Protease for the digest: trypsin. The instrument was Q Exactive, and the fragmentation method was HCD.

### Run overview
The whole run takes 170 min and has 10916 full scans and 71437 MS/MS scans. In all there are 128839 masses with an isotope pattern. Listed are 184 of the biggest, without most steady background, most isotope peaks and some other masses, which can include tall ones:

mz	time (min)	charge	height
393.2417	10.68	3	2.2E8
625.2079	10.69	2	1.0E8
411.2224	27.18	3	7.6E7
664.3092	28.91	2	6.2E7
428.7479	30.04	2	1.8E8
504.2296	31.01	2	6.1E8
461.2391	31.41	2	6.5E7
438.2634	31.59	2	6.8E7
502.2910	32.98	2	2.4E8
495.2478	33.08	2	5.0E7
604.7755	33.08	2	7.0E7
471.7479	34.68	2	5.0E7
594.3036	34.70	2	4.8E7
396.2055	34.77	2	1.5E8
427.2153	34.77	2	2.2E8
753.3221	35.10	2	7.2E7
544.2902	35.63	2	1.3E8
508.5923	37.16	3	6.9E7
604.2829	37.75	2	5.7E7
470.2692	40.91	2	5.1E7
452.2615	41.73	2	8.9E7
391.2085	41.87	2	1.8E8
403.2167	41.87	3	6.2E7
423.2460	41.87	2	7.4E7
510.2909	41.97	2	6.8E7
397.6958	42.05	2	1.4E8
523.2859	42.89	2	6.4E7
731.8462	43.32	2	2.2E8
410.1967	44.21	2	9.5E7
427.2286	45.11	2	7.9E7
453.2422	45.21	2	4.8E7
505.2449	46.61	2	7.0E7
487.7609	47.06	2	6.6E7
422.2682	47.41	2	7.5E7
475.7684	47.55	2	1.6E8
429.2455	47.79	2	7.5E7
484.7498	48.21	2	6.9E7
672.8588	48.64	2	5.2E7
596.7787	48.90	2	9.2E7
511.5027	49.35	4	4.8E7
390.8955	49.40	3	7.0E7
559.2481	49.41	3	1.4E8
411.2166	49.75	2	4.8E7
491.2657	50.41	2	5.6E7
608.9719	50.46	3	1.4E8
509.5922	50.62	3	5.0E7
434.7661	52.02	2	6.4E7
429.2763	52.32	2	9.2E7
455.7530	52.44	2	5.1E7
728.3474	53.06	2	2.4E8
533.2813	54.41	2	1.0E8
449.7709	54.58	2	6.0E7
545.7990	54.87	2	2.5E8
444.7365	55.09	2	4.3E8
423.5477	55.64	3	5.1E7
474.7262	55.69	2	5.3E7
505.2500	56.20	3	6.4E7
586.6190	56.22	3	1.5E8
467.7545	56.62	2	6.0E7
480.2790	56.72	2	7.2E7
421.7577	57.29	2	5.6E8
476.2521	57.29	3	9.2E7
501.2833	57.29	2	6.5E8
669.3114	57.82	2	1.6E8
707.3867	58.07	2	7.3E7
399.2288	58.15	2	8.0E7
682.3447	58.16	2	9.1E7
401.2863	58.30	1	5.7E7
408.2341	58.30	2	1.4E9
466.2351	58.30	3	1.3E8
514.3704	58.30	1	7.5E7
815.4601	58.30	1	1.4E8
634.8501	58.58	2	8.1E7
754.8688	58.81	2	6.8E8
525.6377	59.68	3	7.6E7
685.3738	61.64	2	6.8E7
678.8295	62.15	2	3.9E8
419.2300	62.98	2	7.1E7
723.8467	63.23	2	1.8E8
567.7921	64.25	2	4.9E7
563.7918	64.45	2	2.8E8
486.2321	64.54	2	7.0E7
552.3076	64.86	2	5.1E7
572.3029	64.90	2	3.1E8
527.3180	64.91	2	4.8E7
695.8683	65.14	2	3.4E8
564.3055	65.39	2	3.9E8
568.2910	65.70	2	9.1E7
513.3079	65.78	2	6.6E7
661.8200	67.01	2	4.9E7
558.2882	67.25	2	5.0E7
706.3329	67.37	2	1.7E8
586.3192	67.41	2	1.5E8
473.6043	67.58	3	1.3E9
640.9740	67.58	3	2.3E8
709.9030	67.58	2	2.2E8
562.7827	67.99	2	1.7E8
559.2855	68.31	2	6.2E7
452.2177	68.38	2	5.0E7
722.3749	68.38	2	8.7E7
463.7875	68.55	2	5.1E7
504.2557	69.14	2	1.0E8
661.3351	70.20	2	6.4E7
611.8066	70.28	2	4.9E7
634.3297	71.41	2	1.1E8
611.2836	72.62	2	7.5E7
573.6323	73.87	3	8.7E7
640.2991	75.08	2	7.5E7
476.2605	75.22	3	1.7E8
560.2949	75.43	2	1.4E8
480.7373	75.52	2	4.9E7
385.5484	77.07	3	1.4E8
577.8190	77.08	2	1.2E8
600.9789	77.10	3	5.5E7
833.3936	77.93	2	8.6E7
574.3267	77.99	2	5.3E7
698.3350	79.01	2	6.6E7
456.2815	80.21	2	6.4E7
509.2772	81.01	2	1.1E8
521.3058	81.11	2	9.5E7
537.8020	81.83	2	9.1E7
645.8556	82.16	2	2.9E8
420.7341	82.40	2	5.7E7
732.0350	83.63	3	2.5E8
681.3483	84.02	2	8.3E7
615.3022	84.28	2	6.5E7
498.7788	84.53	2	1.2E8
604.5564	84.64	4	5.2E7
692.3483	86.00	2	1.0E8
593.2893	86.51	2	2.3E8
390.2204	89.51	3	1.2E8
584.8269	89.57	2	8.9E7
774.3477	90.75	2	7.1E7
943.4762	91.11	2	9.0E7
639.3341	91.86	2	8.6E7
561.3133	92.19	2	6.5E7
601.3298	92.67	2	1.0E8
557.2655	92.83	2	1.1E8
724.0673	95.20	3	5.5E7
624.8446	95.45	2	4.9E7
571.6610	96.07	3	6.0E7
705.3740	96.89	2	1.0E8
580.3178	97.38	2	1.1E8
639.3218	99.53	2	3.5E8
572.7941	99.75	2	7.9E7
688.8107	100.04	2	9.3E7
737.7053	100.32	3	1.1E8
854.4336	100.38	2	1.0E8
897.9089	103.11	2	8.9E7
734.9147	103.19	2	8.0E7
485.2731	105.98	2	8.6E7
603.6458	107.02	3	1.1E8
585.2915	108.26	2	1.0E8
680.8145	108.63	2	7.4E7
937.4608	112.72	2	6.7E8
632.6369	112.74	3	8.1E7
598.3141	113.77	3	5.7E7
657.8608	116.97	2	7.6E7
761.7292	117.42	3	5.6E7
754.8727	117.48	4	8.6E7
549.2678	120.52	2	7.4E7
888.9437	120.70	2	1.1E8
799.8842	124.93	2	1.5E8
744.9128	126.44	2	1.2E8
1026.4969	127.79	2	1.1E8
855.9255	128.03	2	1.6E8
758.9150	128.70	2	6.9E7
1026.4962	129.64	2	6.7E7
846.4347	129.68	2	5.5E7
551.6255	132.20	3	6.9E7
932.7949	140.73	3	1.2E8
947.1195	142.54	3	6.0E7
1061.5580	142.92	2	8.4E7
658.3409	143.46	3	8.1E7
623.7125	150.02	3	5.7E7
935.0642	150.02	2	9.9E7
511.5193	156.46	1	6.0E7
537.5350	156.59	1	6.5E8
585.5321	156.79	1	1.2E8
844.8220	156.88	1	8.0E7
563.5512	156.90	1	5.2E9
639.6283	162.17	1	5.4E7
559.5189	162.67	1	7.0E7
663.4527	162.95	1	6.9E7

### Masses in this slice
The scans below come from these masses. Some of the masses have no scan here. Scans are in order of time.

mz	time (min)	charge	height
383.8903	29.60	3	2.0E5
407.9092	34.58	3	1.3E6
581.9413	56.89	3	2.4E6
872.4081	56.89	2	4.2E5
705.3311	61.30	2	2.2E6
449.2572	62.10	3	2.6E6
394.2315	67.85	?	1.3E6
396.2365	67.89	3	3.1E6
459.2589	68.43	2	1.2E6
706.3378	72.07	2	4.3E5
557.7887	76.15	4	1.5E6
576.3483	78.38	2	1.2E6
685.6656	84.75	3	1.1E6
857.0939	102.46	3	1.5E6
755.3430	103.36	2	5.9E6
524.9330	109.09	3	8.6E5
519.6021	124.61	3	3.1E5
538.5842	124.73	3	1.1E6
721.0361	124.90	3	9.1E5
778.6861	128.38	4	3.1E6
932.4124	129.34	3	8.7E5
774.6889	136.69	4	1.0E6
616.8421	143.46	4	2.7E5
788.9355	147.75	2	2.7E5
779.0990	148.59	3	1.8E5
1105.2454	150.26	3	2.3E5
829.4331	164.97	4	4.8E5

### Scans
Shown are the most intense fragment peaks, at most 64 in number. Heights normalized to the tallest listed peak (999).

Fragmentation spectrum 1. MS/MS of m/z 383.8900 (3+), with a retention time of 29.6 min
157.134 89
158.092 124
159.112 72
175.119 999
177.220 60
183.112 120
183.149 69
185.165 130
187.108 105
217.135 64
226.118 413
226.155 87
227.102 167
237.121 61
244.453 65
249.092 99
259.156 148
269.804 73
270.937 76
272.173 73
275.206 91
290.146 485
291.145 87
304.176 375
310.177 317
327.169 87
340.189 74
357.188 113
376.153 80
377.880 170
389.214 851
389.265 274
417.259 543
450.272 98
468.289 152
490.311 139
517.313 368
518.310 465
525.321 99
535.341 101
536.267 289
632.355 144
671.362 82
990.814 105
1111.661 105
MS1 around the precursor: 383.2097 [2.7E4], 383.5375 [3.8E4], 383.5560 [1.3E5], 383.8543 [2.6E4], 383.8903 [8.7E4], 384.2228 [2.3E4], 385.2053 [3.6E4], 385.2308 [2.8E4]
Ion assignments: 175.119 = y_1, 290.146 = y_2, 389.214 = y_3, 517.313 = y_4, 259.156 = y_4²⁺, 304.176 = b_2, 417.259 = b_3, 518.310 = b_4, 632.355 = b_5, 158.092 = y_1-NH3, 389.265 = a_3, 490.311 = a_4, 377.880 = prec-NH3³⁺
Best match: RFLTNKVDR isolated at M+1 (near certain, 99%)

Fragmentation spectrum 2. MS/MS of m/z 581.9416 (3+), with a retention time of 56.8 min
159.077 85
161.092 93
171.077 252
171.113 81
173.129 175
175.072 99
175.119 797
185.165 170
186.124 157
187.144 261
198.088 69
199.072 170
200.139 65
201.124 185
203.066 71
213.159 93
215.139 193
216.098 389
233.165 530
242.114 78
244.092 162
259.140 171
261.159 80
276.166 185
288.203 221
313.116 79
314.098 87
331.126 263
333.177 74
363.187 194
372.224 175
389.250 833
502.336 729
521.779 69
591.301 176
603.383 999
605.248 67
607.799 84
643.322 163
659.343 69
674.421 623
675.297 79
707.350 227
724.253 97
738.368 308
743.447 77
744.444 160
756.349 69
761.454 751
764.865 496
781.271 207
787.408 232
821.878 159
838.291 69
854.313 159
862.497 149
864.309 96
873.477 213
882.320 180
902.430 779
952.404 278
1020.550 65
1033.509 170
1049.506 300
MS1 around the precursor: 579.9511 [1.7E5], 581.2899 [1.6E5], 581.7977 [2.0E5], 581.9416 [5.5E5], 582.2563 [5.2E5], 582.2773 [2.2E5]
Ion assignments: 175.119 = y_1, 276.166 = y_2, 389.250 = y_3, 502.336 = y_4, 603.383 = y_5, 674.421 = y_6, 761.454 = y_7, 862.497 = y_8, 607.799 = y_12²⁺, 643.322 = y_13²⁺, 707.350 = y_14²⁺, 764.865 = y_15²⁺, 821.878 = y_16²⁺, 216.098 = b_2, 331.126 = b_3, 724.253 = b_7, 781.271 = b_8, 882.320 = b_9, 259.140 = y_2-NH3, 372.224 = y_3-NH3, 186.124 = y_3-H2O²⁺, 743.447 = y_7-H2O, 756.349 = y_15-NH3²⁺, 198.088 = b_2-H2O, 199.072 = b_2-NH3, 313.116 = b_3-H2O, 314.098 = b_3-NH3, 864.309 = b_9-H2O, 159.077 = int GT, 187.144 = int TI-CO, 215.139 = int TI, 244.092 = int DQ
Best match: TNDQAGDGTTSATILTR with a sodium ion in place of a proton (+21.982 Da); the site is not settled (very likely, 90%)

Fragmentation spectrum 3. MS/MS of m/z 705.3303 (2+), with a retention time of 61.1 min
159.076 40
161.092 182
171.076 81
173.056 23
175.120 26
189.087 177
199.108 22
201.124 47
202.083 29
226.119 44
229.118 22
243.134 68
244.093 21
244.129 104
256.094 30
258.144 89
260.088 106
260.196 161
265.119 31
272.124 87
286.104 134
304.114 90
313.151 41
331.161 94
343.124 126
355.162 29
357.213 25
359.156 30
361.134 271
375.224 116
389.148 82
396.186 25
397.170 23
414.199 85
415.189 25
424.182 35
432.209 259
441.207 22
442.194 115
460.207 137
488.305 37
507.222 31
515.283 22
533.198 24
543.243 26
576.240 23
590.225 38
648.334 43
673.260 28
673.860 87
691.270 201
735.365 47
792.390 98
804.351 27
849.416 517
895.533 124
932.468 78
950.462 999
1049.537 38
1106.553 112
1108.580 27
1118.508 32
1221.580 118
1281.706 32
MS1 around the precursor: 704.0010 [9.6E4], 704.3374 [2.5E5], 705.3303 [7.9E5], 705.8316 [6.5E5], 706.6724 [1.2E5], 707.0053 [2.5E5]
Ion assignments: 260.196 = y_2, 375.224 = y_3, 488.305 = y_4, 792.390 = y_7, 849.416 = y_8, 950.462 = y_9, 1049.537 = y_10, 1106.553 = y_11, 1221.580 = y_12, 189.087 = b_2, 304.114 = b_3, 361.134 = b_4, 460.207 = b_5, 357.213 = y_3-H2O, 171.076 = b_2-H2O, 286.104 = b_3-H2O, 343.124 = b_4-H2O, 442.194 = b_5-H2O, 543.243 = b_6-H2O, 161.092 = a_2, 432.209 = a_5, 159.076 = int TG, 173.056 = int DG, 201.124 = int VT, 202.083 = int NS, 229.118 = int LD, 258.144 = int GVT, 260.088 = int SDG, 272.124 = int DGV, 359.156 = int SDGV
Best match: TSDGVTGNSCLDIK (near certain, 99%)

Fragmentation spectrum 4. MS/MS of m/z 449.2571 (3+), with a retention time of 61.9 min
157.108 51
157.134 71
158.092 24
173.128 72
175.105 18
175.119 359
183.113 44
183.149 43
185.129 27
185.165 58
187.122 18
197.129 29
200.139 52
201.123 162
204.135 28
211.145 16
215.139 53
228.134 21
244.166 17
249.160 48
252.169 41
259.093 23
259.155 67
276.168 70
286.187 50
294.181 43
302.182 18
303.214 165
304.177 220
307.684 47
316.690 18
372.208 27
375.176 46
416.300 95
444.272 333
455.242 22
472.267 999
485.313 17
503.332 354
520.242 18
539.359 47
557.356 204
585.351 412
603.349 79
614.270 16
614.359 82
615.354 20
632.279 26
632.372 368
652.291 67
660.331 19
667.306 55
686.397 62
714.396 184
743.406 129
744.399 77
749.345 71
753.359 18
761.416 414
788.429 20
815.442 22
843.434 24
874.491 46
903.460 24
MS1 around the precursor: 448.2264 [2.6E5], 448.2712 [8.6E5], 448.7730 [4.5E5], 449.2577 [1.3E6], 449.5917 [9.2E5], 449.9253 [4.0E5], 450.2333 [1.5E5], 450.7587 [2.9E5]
Ion assignments: 175.119 = y_1, 503.332 = y_4, 252.169 = y_4²⁺, 632.372 = y_5, 316.690 = y_5²⁺, 761.416 = y_6, 874.491 = y_7, 215.139 = b_2, 472.267 = b_4, 585.351 = b_5, 714.396 = b_6, 843.434 = b_7, 157.108 = y_1-H2O, 158.092 = y_1-NH3, 485.313 = y_4-H2O, 614.359 = y_5-H2O, 615.354 = y_5-NH3, 307.684 = y_5-H2O²⁺, 743.406 = y_6-H2O, 744.399 = y_6-NH3, 372.208 = y_6-H2O²⁺, 197.129 = b_2-H2O, 455.242 = b_4-NH3, 259.093 = int EE
Best match: LTKELEEIKSR (likely, 65%); LTKELEEISKR (long shot, 10%)
The peaks leave doubt about the order of one residue pair.

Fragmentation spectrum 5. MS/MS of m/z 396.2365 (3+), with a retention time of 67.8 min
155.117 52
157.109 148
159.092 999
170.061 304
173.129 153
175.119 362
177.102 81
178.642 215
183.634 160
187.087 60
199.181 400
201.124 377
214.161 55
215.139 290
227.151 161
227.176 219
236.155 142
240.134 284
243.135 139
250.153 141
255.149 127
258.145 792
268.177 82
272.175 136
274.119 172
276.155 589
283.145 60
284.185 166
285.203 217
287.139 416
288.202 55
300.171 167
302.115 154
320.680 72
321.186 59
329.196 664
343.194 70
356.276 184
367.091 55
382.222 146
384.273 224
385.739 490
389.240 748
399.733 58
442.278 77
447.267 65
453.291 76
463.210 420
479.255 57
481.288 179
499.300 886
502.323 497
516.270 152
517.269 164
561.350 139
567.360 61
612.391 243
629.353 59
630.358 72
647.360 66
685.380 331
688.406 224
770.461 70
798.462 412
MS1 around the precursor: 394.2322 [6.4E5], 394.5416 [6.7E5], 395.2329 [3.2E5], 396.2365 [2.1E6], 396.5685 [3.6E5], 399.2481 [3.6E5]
Ion assignments: 276.155 = y_2, 389.240 = y_3, 502.323 = y_4, 688.406 = y_5, 285.203 = b_2, 384.273 = b_3, 499.300 = b_4, 250.153 = b_4²⁺, 685.380 = b_5, 343.194 = b_5²⁺, 798.462 = b_6, 399.733 = b_6²⁺, 258.145 = y_2-H2O, 268.177 = b_2-NH3, 183.634 = b_3-H2O²⁺, 481.288 = b_4-H2O, 447.267 = b_7-H2O²⁺, 356.276 = a_3, 199.181 = int LL-CO, 215.139 = int LE-CO, 227.176 = int LL, 243.135 = int LE, 272.175 = int WL-CO, 274.119 = int DW-CO, 300.171 = int WL, 302.115 = int DW, 159.092 = imm(W)
Best match: RKVDWLLEK (near certain, 99%)

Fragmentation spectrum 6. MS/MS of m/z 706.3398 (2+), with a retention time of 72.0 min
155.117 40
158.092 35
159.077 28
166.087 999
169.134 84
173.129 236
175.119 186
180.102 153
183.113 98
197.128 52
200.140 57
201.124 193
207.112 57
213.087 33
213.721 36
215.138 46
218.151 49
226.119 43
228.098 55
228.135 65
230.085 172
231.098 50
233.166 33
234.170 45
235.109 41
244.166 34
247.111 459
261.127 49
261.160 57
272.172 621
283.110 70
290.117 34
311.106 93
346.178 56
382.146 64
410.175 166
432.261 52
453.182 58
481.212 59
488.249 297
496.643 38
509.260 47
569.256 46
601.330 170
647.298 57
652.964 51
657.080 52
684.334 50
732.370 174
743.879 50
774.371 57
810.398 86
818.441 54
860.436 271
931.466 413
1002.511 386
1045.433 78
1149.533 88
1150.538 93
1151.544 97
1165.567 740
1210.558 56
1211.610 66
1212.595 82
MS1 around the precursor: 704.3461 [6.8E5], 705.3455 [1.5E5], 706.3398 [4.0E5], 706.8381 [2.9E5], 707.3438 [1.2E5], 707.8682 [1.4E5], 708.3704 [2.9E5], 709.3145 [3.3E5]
Ion assignments: 175.119 = y_1, 272.172 = y_2, 860.436 = y_7, 931.466 = y_8, 1002.511 = y_9, 1165.567 = y_10, 247.111 = b_2, 410.175 = b_3, 481.212 = b_4, 158.092 = y_1-NH3, 183.113 = b_2-CH4SO, 346.178 = b_3-CH4SO, 488.249 = b_5-CH4SO, 382.146 = int M[Oxidation]YA, 453.182 = int M[Oxidation]YAA
Best match: VM[Oxidation]YAAEMLSQPR (near certain, 99%)

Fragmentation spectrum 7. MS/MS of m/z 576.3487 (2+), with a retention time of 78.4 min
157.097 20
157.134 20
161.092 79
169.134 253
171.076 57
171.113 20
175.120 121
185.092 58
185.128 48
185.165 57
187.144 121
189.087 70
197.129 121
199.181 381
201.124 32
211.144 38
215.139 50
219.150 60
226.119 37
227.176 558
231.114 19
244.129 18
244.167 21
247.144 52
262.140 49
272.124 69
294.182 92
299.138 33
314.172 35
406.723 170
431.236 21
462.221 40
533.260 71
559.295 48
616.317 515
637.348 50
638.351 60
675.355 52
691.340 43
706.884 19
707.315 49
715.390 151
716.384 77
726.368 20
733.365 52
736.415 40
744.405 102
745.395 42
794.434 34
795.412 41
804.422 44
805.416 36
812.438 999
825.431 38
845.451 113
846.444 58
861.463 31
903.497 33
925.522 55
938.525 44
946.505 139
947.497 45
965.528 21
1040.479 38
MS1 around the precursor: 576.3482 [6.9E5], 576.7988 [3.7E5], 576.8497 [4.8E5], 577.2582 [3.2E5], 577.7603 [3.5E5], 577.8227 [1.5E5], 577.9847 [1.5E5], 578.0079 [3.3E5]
Ion assignments: 175.120 = y_1, 431.236 = y_4, 559.295 = y_6, 616.317 = y_7, 715.390 = y_8, 812.438 = y_9, 406.723 = y_9²⁺, 925.522 = y_10, 227.176 = b_2, 795.412 = y_9-NH3, 199.181 = a_2, 157.097 = int VG, 169.134 = int PV-CO, 197.129 = int PV, 211.144 = int LP
Best match: ILLPVGGAGAQR (near certain, 99%)

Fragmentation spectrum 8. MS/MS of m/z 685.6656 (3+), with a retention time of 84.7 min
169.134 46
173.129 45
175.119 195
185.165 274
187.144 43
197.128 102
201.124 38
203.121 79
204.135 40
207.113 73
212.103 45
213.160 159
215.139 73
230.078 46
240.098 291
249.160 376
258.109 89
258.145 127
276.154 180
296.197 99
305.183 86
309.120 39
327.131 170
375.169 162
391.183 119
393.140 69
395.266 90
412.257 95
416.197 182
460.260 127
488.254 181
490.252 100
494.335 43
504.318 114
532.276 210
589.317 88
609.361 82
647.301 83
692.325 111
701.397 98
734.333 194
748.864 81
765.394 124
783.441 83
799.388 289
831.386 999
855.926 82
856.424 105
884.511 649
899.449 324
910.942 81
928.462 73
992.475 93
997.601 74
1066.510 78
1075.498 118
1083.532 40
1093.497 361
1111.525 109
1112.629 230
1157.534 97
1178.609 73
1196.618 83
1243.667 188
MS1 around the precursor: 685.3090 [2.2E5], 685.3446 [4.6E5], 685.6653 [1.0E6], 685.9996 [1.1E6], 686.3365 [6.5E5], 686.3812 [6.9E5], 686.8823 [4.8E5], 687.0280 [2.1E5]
Ion assignments: -
Best match: none found

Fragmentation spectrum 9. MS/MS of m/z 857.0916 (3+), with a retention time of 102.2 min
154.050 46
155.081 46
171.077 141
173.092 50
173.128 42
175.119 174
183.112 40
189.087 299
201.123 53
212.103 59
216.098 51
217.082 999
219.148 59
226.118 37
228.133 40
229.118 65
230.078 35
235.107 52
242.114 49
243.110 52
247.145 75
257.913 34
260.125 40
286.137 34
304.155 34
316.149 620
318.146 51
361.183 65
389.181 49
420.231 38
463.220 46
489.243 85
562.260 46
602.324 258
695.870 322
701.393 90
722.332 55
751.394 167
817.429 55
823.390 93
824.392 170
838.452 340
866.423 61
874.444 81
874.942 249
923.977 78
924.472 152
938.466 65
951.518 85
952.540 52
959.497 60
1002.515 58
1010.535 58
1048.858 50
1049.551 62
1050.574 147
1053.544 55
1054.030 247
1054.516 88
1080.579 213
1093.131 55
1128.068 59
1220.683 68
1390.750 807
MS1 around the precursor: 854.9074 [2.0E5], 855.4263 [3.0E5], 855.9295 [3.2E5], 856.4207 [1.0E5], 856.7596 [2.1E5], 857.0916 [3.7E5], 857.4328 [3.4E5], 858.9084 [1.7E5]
Ion assignments: 175.119 = y_1, 361.183 = y_3, 489.243 = y_4, 602.324 = y_5, 701.393 = y_6, 838.452 = y_7, 951.518 = y_8, 1080.579 = y_9, 1390.750 = y_12, 695.870 = y_12²⁺, 874.444 = y_15²⁺, 923.977 = y_16²⁺, 959.497 = y_17²⁺, 1053.544 = y_19²⁺, 217.082 = b_2, 316.149 = b_3, 463.220 = b_4, 722.332 = b_7, 751.394 = y_13-NH3²⁺, 189.087 = a_2, 155.081 = int TA-H2O, 173.092 = int TA, 201.123 = int EV-CO, 212.103 = int PN, 219.148 = int VF-CO, 226.118 = int QP, 229.118 = int EV, 230.078 = int DN, 235.107 = int FS, 242.114 = int STA-H2O, 243.110 = int NQ, 247.145 = int VF, 260.125 = int STA, 286.137 = int AVD, 874.942 = y_15²⁺+i, 924.472 = y_16²⁺+i
Best match: SEVFSTAVDNQPNVEIHVLQGER isolated at M+1 (toss-up, 55%); SEVFSTAVDN[Deamidated]QPNVEIHVLQGER (long shot, 25%); SEVFSTAVDNQ[Deamidated]PNVEIHVLQGER (long shot, 10%)

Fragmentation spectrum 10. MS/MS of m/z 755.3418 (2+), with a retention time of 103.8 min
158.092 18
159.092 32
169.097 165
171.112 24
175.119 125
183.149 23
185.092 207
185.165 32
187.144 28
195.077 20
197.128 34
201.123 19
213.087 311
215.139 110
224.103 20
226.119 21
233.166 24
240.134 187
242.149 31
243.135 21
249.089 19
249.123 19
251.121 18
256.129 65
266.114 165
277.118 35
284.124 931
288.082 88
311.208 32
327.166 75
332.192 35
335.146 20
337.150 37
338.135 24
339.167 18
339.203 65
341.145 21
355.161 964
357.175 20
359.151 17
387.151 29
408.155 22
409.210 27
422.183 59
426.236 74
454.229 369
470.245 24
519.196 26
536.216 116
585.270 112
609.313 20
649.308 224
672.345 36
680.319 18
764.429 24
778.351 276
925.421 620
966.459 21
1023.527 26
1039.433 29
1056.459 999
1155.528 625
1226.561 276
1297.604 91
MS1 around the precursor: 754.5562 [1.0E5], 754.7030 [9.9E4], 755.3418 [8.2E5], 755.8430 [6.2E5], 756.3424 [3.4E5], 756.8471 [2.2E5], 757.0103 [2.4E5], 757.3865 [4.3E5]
Ion assignments: 175.119 = y_1, 335.146 = y_2, 1056.459 = y_8, 1155.528 = y_9, 1226.561 = y_10, 1297.604 = y_11, 649.308 = y_11²⁺, 213.087 = b_2, 284.124 = b_3, 355.161 = b_4, 454.229 = b_5, 158.092 = y_1-NH3, 1039.433 = y_8-NH3, 195.077 = b_2-H2O, 266.114 = b_3-H2O, 337.150 = b_4-H2O, 185.092 = a_2, 256.129 = a_3, 327.166 = a_4, 426.236 = a_5, 169.097 = int PA, 171.112 = int AV, 215.139 = int EI-CO, 240.134 = int PAA, 242.149 = int AAV, 243.135 = int EI, 249.123 = int FE-CO, 277.118 = int FE, 339.167 = int EIN-H2O, 339.203 = int PAAV, 357.175 = int EIN
Best match: DPAAVM[Oxidation]FEINAC[Carbamidomethyl]R (near certain, 99%)

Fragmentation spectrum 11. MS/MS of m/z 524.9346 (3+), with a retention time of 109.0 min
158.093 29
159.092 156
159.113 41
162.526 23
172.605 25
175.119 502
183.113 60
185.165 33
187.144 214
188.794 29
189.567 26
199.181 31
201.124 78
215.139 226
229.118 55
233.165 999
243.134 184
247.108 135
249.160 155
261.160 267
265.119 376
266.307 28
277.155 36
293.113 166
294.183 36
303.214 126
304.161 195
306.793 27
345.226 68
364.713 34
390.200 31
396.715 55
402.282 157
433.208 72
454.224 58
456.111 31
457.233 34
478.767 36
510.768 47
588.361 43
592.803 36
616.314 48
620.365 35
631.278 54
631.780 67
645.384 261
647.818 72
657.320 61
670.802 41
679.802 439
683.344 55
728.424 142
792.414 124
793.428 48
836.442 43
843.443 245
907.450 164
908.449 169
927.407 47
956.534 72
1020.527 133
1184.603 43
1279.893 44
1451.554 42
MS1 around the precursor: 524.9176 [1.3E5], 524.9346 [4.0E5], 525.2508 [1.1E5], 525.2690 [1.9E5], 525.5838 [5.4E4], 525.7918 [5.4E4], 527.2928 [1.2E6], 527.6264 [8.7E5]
Ion assignments: 175.119 = y_1, 303.214 = y_2, 402.282 = y_3, 588.361 = y_4, 645.384 = y_5, 792.414 = y_6, 396.715 = y_6²⁺, 907.450 = y_7, 454.224 = y_7²⁺, 1020.527 = y_8, 510.768 = y_8²⁺, 261.160 = b_2, 390.200 = b_3, 158.093 = y_1-NH3, 728.424 = y_6-CH4SO, 364.713 = y_6-CH4SO²⁺, 843.443 = y_7-CH4SO, 956.534 = y_8-CH4SO, 478.767 = y_8-CH4SO²⁺, 647.818 = y_10-H2O²⁺, 233.165 = a_2, 201.124 = int LD-CO, 215.139 = int LE-CO, 229.118 = int LD, 243.134 = int LE, 249.160 = int YL-CO, 265.119 = int EY-CO, 277.155 = int YL, 293.113 = int EY, 159.092 = imm(W), 908.449 = y_7+i
Best match: FLEYLDM[Oxidation]GWVKR (near certain, 99%)

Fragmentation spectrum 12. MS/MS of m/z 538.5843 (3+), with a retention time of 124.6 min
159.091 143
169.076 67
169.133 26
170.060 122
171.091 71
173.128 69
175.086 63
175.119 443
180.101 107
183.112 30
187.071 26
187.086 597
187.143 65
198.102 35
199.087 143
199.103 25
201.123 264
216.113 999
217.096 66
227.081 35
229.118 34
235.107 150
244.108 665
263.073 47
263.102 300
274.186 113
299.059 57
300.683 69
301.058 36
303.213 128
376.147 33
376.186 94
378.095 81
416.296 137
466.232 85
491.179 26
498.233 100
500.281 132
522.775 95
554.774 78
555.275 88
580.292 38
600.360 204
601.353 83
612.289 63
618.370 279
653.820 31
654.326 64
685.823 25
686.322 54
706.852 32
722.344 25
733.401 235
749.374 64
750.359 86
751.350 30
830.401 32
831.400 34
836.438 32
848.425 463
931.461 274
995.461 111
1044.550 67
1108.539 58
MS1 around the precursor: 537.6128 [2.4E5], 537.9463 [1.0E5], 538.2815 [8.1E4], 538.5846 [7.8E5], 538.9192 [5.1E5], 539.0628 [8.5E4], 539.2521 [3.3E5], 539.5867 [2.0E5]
Ion assignments: 175.119 = y_1, 848.425 = y_7, 995.461 = y_8, 498.233 = y_8²⁺, 1108.539 = y_9, 554.774 = y_9²⁺, 612.289 = y_10²⁺, 685.823 = y_11²⁺, 830.401 = y_7-H2O, 831.400 = y_7-NH3, 931.461 = y_8-CH4SO, 466.232 = y_8-CH4SO²⁺, 1044.550 = y_9-CH4SO, 522.775 = y_9-CH4SO²⁺, 580.292 = y_10-CH4SO²⁺, 653.820 = y_11-CH4SO²⁺, 555.275 = y_9²⁺+i
Best match: QDFDLM[Oxidation]SDEVRSR (very likely, 90%)

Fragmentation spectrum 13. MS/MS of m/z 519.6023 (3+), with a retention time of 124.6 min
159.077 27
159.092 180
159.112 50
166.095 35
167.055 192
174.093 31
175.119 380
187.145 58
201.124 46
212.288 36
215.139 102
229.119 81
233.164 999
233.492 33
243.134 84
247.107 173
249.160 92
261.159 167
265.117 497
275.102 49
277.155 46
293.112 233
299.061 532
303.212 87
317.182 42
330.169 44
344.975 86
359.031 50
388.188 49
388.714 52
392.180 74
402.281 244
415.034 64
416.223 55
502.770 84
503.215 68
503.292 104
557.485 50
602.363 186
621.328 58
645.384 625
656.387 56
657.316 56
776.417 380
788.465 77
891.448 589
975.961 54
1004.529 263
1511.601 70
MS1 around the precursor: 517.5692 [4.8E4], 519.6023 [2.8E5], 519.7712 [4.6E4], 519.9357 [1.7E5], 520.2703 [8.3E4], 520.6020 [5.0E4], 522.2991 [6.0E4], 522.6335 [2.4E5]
Relative to scan 11, this peptide measures about 16.00 Da lighter. Shared peaks include scan 11's b_2, y_1, y_2, y_3 and y_5. Moved by the same mass, divided by the ion's charge: that scan's y_6 to 776.417, y_6²⁺ to 388.714, y_7 to 891.448, y_8 to 1004.529, y_8²⁺ to 502.770.
Ion assignments: 175.119 = y_1, 303.212 = y_2, 402.281 = y_3, 645.384 = y_5, 776.417 = y_6, 388.714 = y_6²⁺, 891.448 = y_7, 1004.529 = y_8, 502.770 = y_8²⁺, 261.159 = b_2, 233.164 = a_2, 201.124 = int LD-CO, 215.139 = int LE-CO, 229.119 = int LD, 243.134 = int LE, 249.160 = int YL-CO, 265.117 = int EY-CO, 275.102 = int EY-H2O, 277.155 = int YL, 293.112 = int EY, 392.180 = int YLD, 159.092 = imm(W)
Best match: FLEYLDMGWVKR (near certain, 99%)

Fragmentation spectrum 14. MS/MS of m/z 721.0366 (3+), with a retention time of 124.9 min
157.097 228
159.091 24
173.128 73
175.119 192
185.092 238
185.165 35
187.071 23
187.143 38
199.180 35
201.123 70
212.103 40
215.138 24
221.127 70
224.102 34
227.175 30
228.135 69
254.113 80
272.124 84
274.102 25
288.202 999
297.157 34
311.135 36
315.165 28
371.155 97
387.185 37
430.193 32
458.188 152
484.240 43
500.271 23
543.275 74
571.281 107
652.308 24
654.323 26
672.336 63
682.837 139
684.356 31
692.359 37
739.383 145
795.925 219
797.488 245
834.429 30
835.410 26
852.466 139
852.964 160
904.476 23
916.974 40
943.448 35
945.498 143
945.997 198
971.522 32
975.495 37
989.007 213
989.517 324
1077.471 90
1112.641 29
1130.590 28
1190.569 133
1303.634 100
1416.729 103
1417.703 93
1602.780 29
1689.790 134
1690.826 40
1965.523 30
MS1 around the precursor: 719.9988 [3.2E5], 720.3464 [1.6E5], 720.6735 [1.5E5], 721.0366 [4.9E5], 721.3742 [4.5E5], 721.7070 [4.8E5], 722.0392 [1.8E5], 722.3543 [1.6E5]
Ion assignments: 175.119 = y_1, 288.202 = y_2, 654.323 = y_10²⁺, 682.837 = y_11²⁺, 739.383 = y_12²⁺, 795.925 = y_13²⁺, 852.466 = y_14²⁺, 916.974 = y_15²⁺, 945.498 = y_16²⁺, 989.007 = y_17²⁺, 185.092 = b_2, 272.124 = b_3, 458.188 = b_5, 571.281 = b_6, 684.356 = b_7, 254.113 = b_3-H2O, 311.135 = b_4-H2O, 157.097 = a_2, 430.193 = a_5, 543.275 = a_6, 187.071 = int GE, 199.180 = int II-CO, 227.175 = int II, 228.135 = int LGG, 274.102 = int SGE, 371.155 = int PSGE, 387.185 = int SGEI, 484.240 = int PSGEI, 159.091 = imm(W), 852.964 = y_14²⁺+i, 945.997 = y_16²⁺+i, 989.517 = y_17²⁺+i
Best match: SPSGEIILGGETQRFWDLR (near certain, 99%)

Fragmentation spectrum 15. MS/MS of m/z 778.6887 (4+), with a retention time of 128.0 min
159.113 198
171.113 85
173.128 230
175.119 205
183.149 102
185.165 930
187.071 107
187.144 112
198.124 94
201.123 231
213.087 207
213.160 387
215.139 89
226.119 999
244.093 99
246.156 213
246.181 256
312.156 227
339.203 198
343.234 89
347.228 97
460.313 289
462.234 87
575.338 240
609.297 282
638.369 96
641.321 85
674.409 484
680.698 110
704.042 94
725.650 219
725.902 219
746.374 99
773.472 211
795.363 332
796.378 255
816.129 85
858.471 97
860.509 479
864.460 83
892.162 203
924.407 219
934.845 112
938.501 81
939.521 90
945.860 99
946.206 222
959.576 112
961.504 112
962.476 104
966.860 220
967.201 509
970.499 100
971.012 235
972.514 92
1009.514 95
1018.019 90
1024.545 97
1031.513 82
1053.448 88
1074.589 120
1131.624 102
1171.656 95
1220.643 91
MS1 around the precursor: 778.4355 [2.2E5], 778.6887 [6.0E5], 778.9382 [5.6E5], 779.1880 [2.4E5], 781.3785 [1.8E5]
Ion assignments: 246.181 = y_2, 347.228 = y_3, 460.313 = y_4, 575.338 = y_5, 674.409 = y_6, 773.472 = y_7, 860.509 = y_8, 959.576 = y_9, 1171.656 = y_11, 934.845 = y_26³⁺, 967.201 = y_27³⁺, 725.650 = y_27⁴⁺, 213.160 = b_2, 725.902 = y_14-H2O²⁺, 185.165 = a_2, 312.156 = int PDV, 343.234 = int KLT
Best match: VLPELNGKLTGM[Oxidation]AFRVPTPDVSVVDLTVK (very likely, 90%)

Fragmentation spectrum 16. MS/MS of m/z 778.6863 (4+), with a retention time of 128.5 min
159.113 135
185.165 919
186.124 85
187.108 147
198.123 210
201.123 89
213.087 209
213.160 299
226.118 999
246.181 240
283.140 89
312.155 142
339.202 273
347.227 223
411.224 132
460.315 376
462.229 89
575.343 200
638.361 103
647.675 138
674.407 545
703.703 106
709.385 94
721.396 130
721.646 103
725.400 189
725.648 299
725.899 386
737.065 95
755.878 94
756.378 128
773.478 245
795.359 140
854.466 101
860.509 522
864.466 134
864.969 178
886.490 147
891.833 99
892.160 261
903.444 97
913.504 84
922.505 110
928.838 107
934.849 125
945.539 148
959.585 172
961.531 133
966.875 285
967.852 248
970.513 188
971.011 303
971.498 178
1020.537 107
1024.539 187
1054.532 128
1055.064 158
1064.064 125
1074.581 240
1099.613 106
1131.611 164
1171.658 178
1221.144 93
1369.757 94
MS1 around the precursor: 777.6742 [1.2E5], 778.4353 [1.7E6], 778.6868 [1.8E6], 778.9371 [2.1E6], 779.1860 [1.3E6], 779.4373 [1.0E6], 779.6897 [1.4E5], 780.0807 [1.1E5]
Same precursor as scan 15. Recurring here: that scan's y_5, y_6, y_7, y_8, y_9, y_11, y_26³⁺ and y_27⁴⁺.
Ion assignments: 246.181 = y_2, 347.227 = y_3, 460.315 = y_4, 575.343 = y_5, 674.407 = y_6, 773.478 = y_7, 860.509 = y_8, 959.585 = y_9, 1171.658 = y_11, 1369.757 = y_13, 886.490 = y_16²⁺, 1074.581 = y_20²⁺, 891.833 = y_25³⁺, 934.849 = y_26³⁺, 725.648 = y_27⁴⁺, 213.160 = b_2, 922.505 = b_26³⁺, 913.504 = y_17-NH3²⁺, 185.165 = a_2, 159.113 = int VS-CO, 186.124 = int GK, 187.108 = int VS, 201.123 = int TV, 213.087 = int PD, 312.155 = int PDV, 725.899 = y_27⁴⁺+i, 892.160 = y_25³⁺+i
Best match: VLPELNGKLTGM[Oxidation]AFRVPTPDVSVVDLTVK (near certain, 99%)

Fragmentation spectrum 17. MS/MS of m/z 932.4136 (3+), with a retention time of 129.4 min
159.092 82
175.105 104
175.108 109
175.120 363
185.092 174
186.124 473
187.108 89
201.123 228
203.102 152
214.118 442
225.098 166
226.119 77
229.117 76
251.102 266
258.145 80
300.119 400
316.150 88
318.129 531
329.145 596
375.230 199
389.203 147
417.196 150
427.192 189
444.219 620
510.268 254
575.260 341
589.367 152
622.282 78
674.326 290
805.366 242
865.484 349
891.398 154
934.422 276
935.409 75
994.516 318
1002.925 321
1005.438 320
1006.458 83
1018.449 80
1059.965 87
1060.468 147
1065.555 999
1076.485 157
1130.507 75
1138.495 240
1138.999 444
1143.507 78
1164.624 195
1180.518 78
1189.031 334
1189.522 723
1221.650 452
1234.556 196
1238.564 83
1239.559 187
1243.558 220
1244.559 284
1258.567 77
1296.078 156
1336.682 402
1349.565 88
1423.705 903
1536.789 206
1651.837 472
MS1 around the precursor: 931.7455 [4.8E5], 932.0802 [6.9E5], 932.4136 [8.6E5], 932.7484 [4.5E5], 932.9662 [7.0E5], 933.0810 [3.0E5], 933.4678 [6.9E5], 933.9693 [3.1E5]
Ion assignments: 175.120 = y_1, 444.219 = y_4, 674.326 = y_6, 1060.468 = y_20²⁺, 1239.559 = y_24²⁺, 203.102 = b_2, 318.129 = b_3, 417.196 = b_4, 575.260 = b_6, 427.192 = y_4-NH3, 185.092 = b_2-H2O, 300.119 = b_3-H2O, 175.108 = a_2, 389.203 = a_4, 258.145 = int VTG, 316.150 = int TDV
Best match: TTDVTGTIAQFTADDGSAAEM[Oxidation]VMPGDR and a sodium ion in place of a proton (+21.982 Da), position not fixed by the fragments (toss-up, 40%)

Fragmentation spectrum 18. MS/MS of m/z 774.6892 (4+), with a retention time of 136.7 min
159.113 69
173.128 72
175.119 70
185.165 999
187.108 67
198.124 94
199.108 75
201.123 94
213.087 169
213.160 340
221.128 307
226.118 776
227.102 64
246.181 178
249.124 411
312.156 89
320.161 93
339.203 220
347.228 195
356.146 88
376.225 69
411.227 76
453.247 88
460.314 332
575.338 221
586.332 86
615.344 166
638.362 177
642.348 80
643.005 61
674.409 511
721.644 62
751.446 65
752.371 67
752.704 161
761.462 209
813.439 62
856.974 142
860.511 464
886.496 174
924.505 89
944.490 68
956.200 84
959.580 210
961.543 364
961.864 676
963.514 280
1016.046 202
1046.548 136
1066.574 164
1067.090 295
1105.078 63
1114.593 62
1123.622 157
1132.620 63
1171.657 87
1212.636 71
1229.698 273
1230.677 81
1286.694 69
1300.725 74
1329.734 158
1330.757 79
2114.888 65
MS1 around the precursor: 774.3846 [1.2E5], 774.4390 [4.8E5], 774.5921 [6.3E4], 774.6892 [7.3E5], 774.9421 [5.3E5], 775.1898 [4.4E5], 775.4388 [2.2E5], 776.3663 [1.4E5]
Compared with scan 16, the neutral mass is about 15.99 Da lighter. Recurring here: that scan's y_3, y_4, y_5, y_6, y_8, y_9, y_11 and y_16²⁺. Shifted by that mass, divided by the ion's charge: scan 16's y_20²⁺ to 1066.574, y_27⁴⁺ to 721.644.
Ion assignments: 246.181 = y_2, 347.228 = y_3, 460.314 = y_4, 575.338 = y_5, 674.409 = y_6, 860.511 = y_8, 959.580 = y_9, 1171.657 = y_11, 586.332 = y_11²⁺, 886.496 = y_16²⁺, 1016.046 = y_19²⁺, 1066.574 = y_20²⁺, 961.864 = y_27³⁺, 721.644 = y_27⁴⁺, 213.160 = b_2, 1114.593 = y_21-NH3²⁺, 185.165 = a_2, 159.113 = int VS-CO, 173.128 = int TV-CO, 187.108 = int VS, 199.108 = int PT, 201.123 = int TV, 213.087 = int PD, 227.102 = int PE, 312.156 = int PDV
Best match: VLPELNGKLTGMAFRVPTPDVSVVDLTVK (very likely, 90%)

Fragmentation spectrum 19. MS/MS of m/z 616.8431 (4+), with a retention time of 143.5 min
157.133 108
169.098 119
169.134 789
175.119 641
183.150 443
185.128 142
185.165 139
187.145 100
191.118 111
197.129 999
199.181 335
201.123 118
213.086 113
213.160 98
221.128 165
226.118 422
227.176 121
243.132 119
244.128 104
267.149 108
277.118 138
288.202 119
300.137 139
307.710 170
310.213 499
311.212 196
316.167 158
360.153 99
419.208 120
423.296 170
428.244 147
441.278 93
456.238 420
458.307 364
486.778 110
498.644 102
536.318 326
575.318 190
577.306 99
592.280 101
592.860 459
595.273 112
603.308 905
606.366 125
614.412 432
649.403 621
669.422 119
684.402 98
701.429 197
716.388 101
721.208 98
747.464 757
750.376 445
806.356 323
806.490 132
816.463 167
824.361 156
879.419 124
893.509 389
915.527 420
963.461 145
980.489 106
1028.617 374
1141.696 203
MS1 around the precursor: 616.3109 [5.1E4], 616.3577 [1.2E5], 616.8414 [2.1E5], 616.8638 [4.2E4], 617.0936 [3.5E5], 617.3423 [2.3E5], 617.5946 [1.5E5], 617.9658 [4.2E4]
Ion assignments: 175.119 = y_1, 288.202 = y_2, 458.307 = y_4, 701.429 = y_6, 816.463 = y_7, 915.527 = y_8, 1028.617 = y_9, 1141.696 = y_10, 456.238 = b_4, 603.308 = b_5, 750.376 = b_6, 879.419 = b_7, 441.278 = y_4-NH3, 684.402 = y_6-NH3, 428.244 = a_4, 300.137 = int MPA, 310.213 = int PVI, 316.167 = int PAF, 423.296 = int PVIL, 592.280 = int PAFFE
Best match: RMPAFFETFPVILVDKDGIIR (near certain, 99%)

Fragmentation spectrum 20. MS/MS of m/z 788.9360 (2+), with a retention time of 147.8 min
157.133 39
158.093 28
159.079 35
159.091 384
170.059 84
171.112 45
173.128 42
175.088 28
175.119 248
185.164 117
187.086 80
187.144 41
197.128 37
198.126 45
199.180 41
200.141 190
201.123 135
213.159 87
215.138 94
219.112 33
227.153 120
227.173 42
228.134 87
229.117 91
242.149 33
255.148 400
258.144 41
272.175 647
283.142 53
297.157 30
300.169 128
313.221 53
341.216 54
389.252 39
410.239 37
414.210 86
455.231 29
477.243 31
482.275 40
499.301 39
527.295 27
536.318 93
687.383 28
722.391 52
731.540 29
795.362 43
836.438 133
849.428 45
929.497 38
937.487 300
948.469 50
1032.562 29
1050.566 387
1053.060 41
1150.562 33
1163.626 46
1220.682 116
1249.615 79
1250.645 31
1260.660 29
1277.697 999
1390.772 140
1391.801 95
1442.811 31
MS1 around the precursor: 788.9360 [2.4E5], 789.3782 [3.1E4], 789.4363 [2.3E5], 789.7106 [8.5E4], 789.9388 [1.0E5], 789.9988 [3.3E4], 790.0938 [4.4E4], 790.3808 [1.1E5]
Ion assignments: 175.119 = y_1, 389.252 = y_3, 536.318 = y_4, 722.391 = y_5, 836.438 = y_6, 937.487 = y_7, 1050.566 = y_8, 1220.682 = y_10, 1277.697 = y_11, 1390.772 = y_12, 300.169 = b_2, 414.210 = b_4, 527.295 = b_5, 158.093 = y_1-NH3, 1032.562 = y_8-H2O, 1260.660 = y_11-NH3, 687.383 = y_12-NH3²⁺, 272.175 = a_2, 499.301 = a_5, 171.112 = int LG, 187.144 = int LT-CO, 197.128 = int LT-H2O, 199.180 = int IL-CO, 215.138 = int LT, 227.173 = int IL, 228.134 = int LGG, 341.216 = int LGGI, 159.091 = imm(W)
Best match: WLGGILTNWFTIR (near certain, 99%)

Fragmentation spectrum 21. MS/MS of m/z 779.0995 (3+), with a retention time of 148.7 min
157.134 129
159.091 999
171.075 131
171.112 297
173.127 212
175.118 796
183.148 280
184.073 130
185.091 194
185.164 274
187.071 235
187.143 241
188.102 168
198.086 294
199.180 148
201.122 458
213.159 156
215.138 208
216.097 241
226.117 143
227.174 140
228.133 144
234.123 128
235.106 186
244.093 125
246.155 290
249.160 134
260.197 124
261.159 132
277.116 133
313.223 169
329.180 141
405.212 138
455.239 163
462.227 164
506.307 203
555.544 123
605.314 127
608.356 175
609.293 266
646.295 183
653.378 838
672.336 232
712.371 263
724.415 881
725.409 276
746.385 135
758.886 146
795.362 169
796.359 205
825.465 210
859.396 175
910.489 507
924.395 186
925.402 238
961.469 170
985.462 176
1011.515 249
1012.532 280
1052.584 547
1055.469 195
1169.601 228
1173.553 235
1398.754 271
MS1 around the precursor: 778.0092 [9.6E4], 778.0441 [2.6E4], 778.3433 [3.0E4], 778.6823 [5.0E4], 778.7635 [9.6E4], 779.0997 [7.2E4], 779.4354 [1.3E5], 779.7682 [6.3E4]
Ion assignments: 175.118 = y_1, 246.155 = y_2, 506.307 = y_4, 653.378 = y_5, 724.415 = y_6, 910.489 = y_7, 1169.601 = y_10, 171.112 = b_2, 228.133 = b_3, 712.371 = b_7, 825.465 = b_8, 1052.584 = b_11, 329.180 = int GIGT, 159.091 = imm(W)
Best match: AVGLAHYLLGGIGTTWAFFLAR isolated at M+1 (near certain, 99%)

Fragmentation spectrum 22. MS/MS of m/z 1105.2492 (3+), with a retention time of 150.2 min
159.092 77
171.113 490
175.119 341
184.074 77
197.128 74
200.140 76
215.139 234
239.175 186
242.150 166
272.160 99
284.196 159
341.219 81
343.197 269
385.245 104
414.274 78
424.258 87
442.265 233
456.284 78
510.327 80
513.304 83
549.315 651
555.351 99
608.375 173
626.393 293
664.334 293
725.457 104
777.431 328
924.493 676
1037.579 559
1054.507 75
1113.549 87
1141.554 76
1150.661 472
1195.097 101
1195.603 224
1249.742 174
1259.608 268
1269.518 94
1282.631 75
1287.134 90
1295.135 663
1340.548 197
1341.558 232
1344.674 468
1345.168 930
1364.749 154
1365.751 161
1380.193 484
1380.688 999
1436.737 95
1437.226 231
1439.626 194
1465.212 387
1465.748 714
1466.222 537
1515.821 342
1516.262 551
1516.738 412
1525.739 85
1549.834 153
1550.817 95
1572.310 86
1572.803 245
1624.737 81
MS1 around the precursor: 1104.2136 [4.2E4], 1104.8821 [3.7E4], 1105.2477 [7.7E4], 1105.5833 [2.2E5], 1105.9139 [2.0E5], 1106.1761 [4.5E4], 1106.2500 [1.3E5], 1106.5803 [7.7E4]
Ion assignments: 175.119 = y_1, 549.315 = y_4, 664.334 = y_5, 777.431 = y_6, 924.493 = y_7, 1037.579 = y_8, 1150.661 = y_9, 1249.742 = y_10, 1364.749 = y_11, 1549.834 = y_13, 1113.549 = y_18²⁺, 1195.097 = y_19²⁺, 1259.608 = y_20²⁺, 1295.135 = y_21²⁺, 1344.674 = y_22²⁺, 1380.193 = y_23²⁺, 1436.737 = y_24²⁺, 1572.310 = y_27²⁺, 171.113 = b_2, 284.196 = b_3, 385.245 = b_4, 442.265 = b_5, 555.351 = b_6, 626.393 = b_7, 725.457 = b_8, 1195.603 = b_22²⁺, 424.258 = b_5-H2O, 608.375 = b_7-H2O, 414.274 = a_5, 197.128 = int LT-H2O, 215.139 = int LT, 242.150 = int GLA, 272.160 = int LTG, 341.219 = int GLAV, 343.197 = int ALTG, 1345.168 = y_22²⁺+i, 1365.751 = y_11+i, 1380.688 = y_23²⁺+i, 1572.803 = y_27²⁺+i
Best match: VALTGLAVAEYFRDEEGQDVLLFIDNIFR (very likely, 90%)

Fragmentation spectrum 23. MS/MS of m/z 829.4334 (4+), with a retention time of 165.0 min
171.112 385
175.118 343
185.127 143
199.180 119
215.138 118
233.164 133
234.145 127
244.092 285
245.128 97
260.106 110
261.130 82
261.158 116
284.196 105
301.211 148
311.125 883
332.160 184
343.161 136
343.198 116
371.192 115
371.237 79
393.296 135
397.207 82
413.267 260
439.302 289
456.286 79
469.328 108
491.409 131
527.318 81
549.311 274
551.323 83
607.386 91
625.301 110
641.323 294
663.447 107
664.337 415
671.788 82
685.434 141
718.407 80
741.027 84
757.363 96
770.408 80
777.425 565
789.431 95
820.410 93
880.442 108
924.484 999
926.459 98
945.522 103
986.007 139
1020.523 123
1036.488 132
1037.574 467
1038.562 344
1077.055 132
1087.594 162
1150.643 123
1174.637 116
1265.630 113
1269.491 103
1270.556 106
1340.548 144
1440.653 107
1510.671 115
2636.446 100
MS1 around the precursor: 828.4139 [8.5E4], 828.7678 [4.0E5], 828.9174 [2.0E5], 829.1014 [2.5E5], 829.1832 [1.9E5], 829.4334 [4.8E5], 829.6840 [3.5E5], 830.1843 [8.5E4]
Ion assignments: 175.118 = y_1, 549.311 = y_4, 664.337 = y_5, 777.425 = y_6, 924.484 = y_7, 1037.574 = y_8, 171.112 = b_2, 284.196 = b_3, 343.161 = int QDV, 343.198 = int ALTG, 371.192 = int AVAE
Best match: VALTGLAVAEYFRDEEGQDVLLFIDNIFR isolated at M+1 (very likely, 90%)

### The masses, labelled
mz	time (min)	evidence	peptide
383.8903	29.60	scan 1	RFLTNKVDR isolated at M+1
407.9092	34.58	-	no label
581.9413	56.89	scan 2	TNDQAGDGTTSATILTR and a sodium ion in place of a proton (+21.982 Da), position not fixed by the fragments
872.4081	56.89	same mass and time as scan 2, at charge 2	TNDQAGDGTTSATILTR with a sodium ion in place of a proton (+21.982 Da) (unlocalised)
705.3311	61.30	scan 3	TSDGVTGNSCLDIK
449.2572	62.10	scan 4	LTKELEEIKSR (uncertain)
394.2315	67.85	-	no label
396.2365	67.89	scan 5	RKVDWLLEK
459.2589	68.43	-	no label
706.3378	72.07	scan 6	VM[Oxidation]YAAEMLSQPR
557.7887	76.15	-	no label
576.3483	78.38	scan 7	ILLPVGGAGAQR
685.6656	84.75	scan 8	no label
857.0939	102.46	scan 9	SEVFSTAVDNQPNVEIHVLQGER isolated at M+1 (modification uncertain)
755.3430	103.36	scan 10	DPAAVM[Oxidation]FEINAC[Carbamidomethyl]R
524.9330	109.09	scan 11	FLEYLDM[Oxidation]GWVKR
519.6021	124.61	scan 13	FLEYLDMGWVKR
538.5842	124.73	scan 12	QDFDLM[Oxidation]SDEVRSR
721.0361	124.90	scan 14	SPSGEIILGGETQRFWDLR
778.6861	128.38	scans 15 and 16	VLPELNGKLTGM[Oxidation]AFRVPTPDVSVVDLTVK
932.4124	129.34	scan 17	TTDVTGTIAQFTADDGSAAEM[Oxidation]VMPGDR plus a sodium ion in place of a proton (+21.982 Da), site not determined (only a guess)
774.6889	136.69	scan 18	VLPELNGKLTGMAFRVPTPDVSVVDLTVK
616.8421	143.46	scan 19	RMPAFFETFPVILVDKDGIIR
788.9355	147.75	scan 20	WLGGILTNWFTIR
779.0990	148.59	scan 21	AVGLAHYLLGGIGTTWAFFLAR isolated at M+1
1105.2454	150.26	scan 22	VALTGLAVAEYFRDEEGQDVLLFIDNIFR
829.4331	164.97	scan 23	VALTGLAVAEYFRDEEGQDVLLFIDNIFR isolated at M+1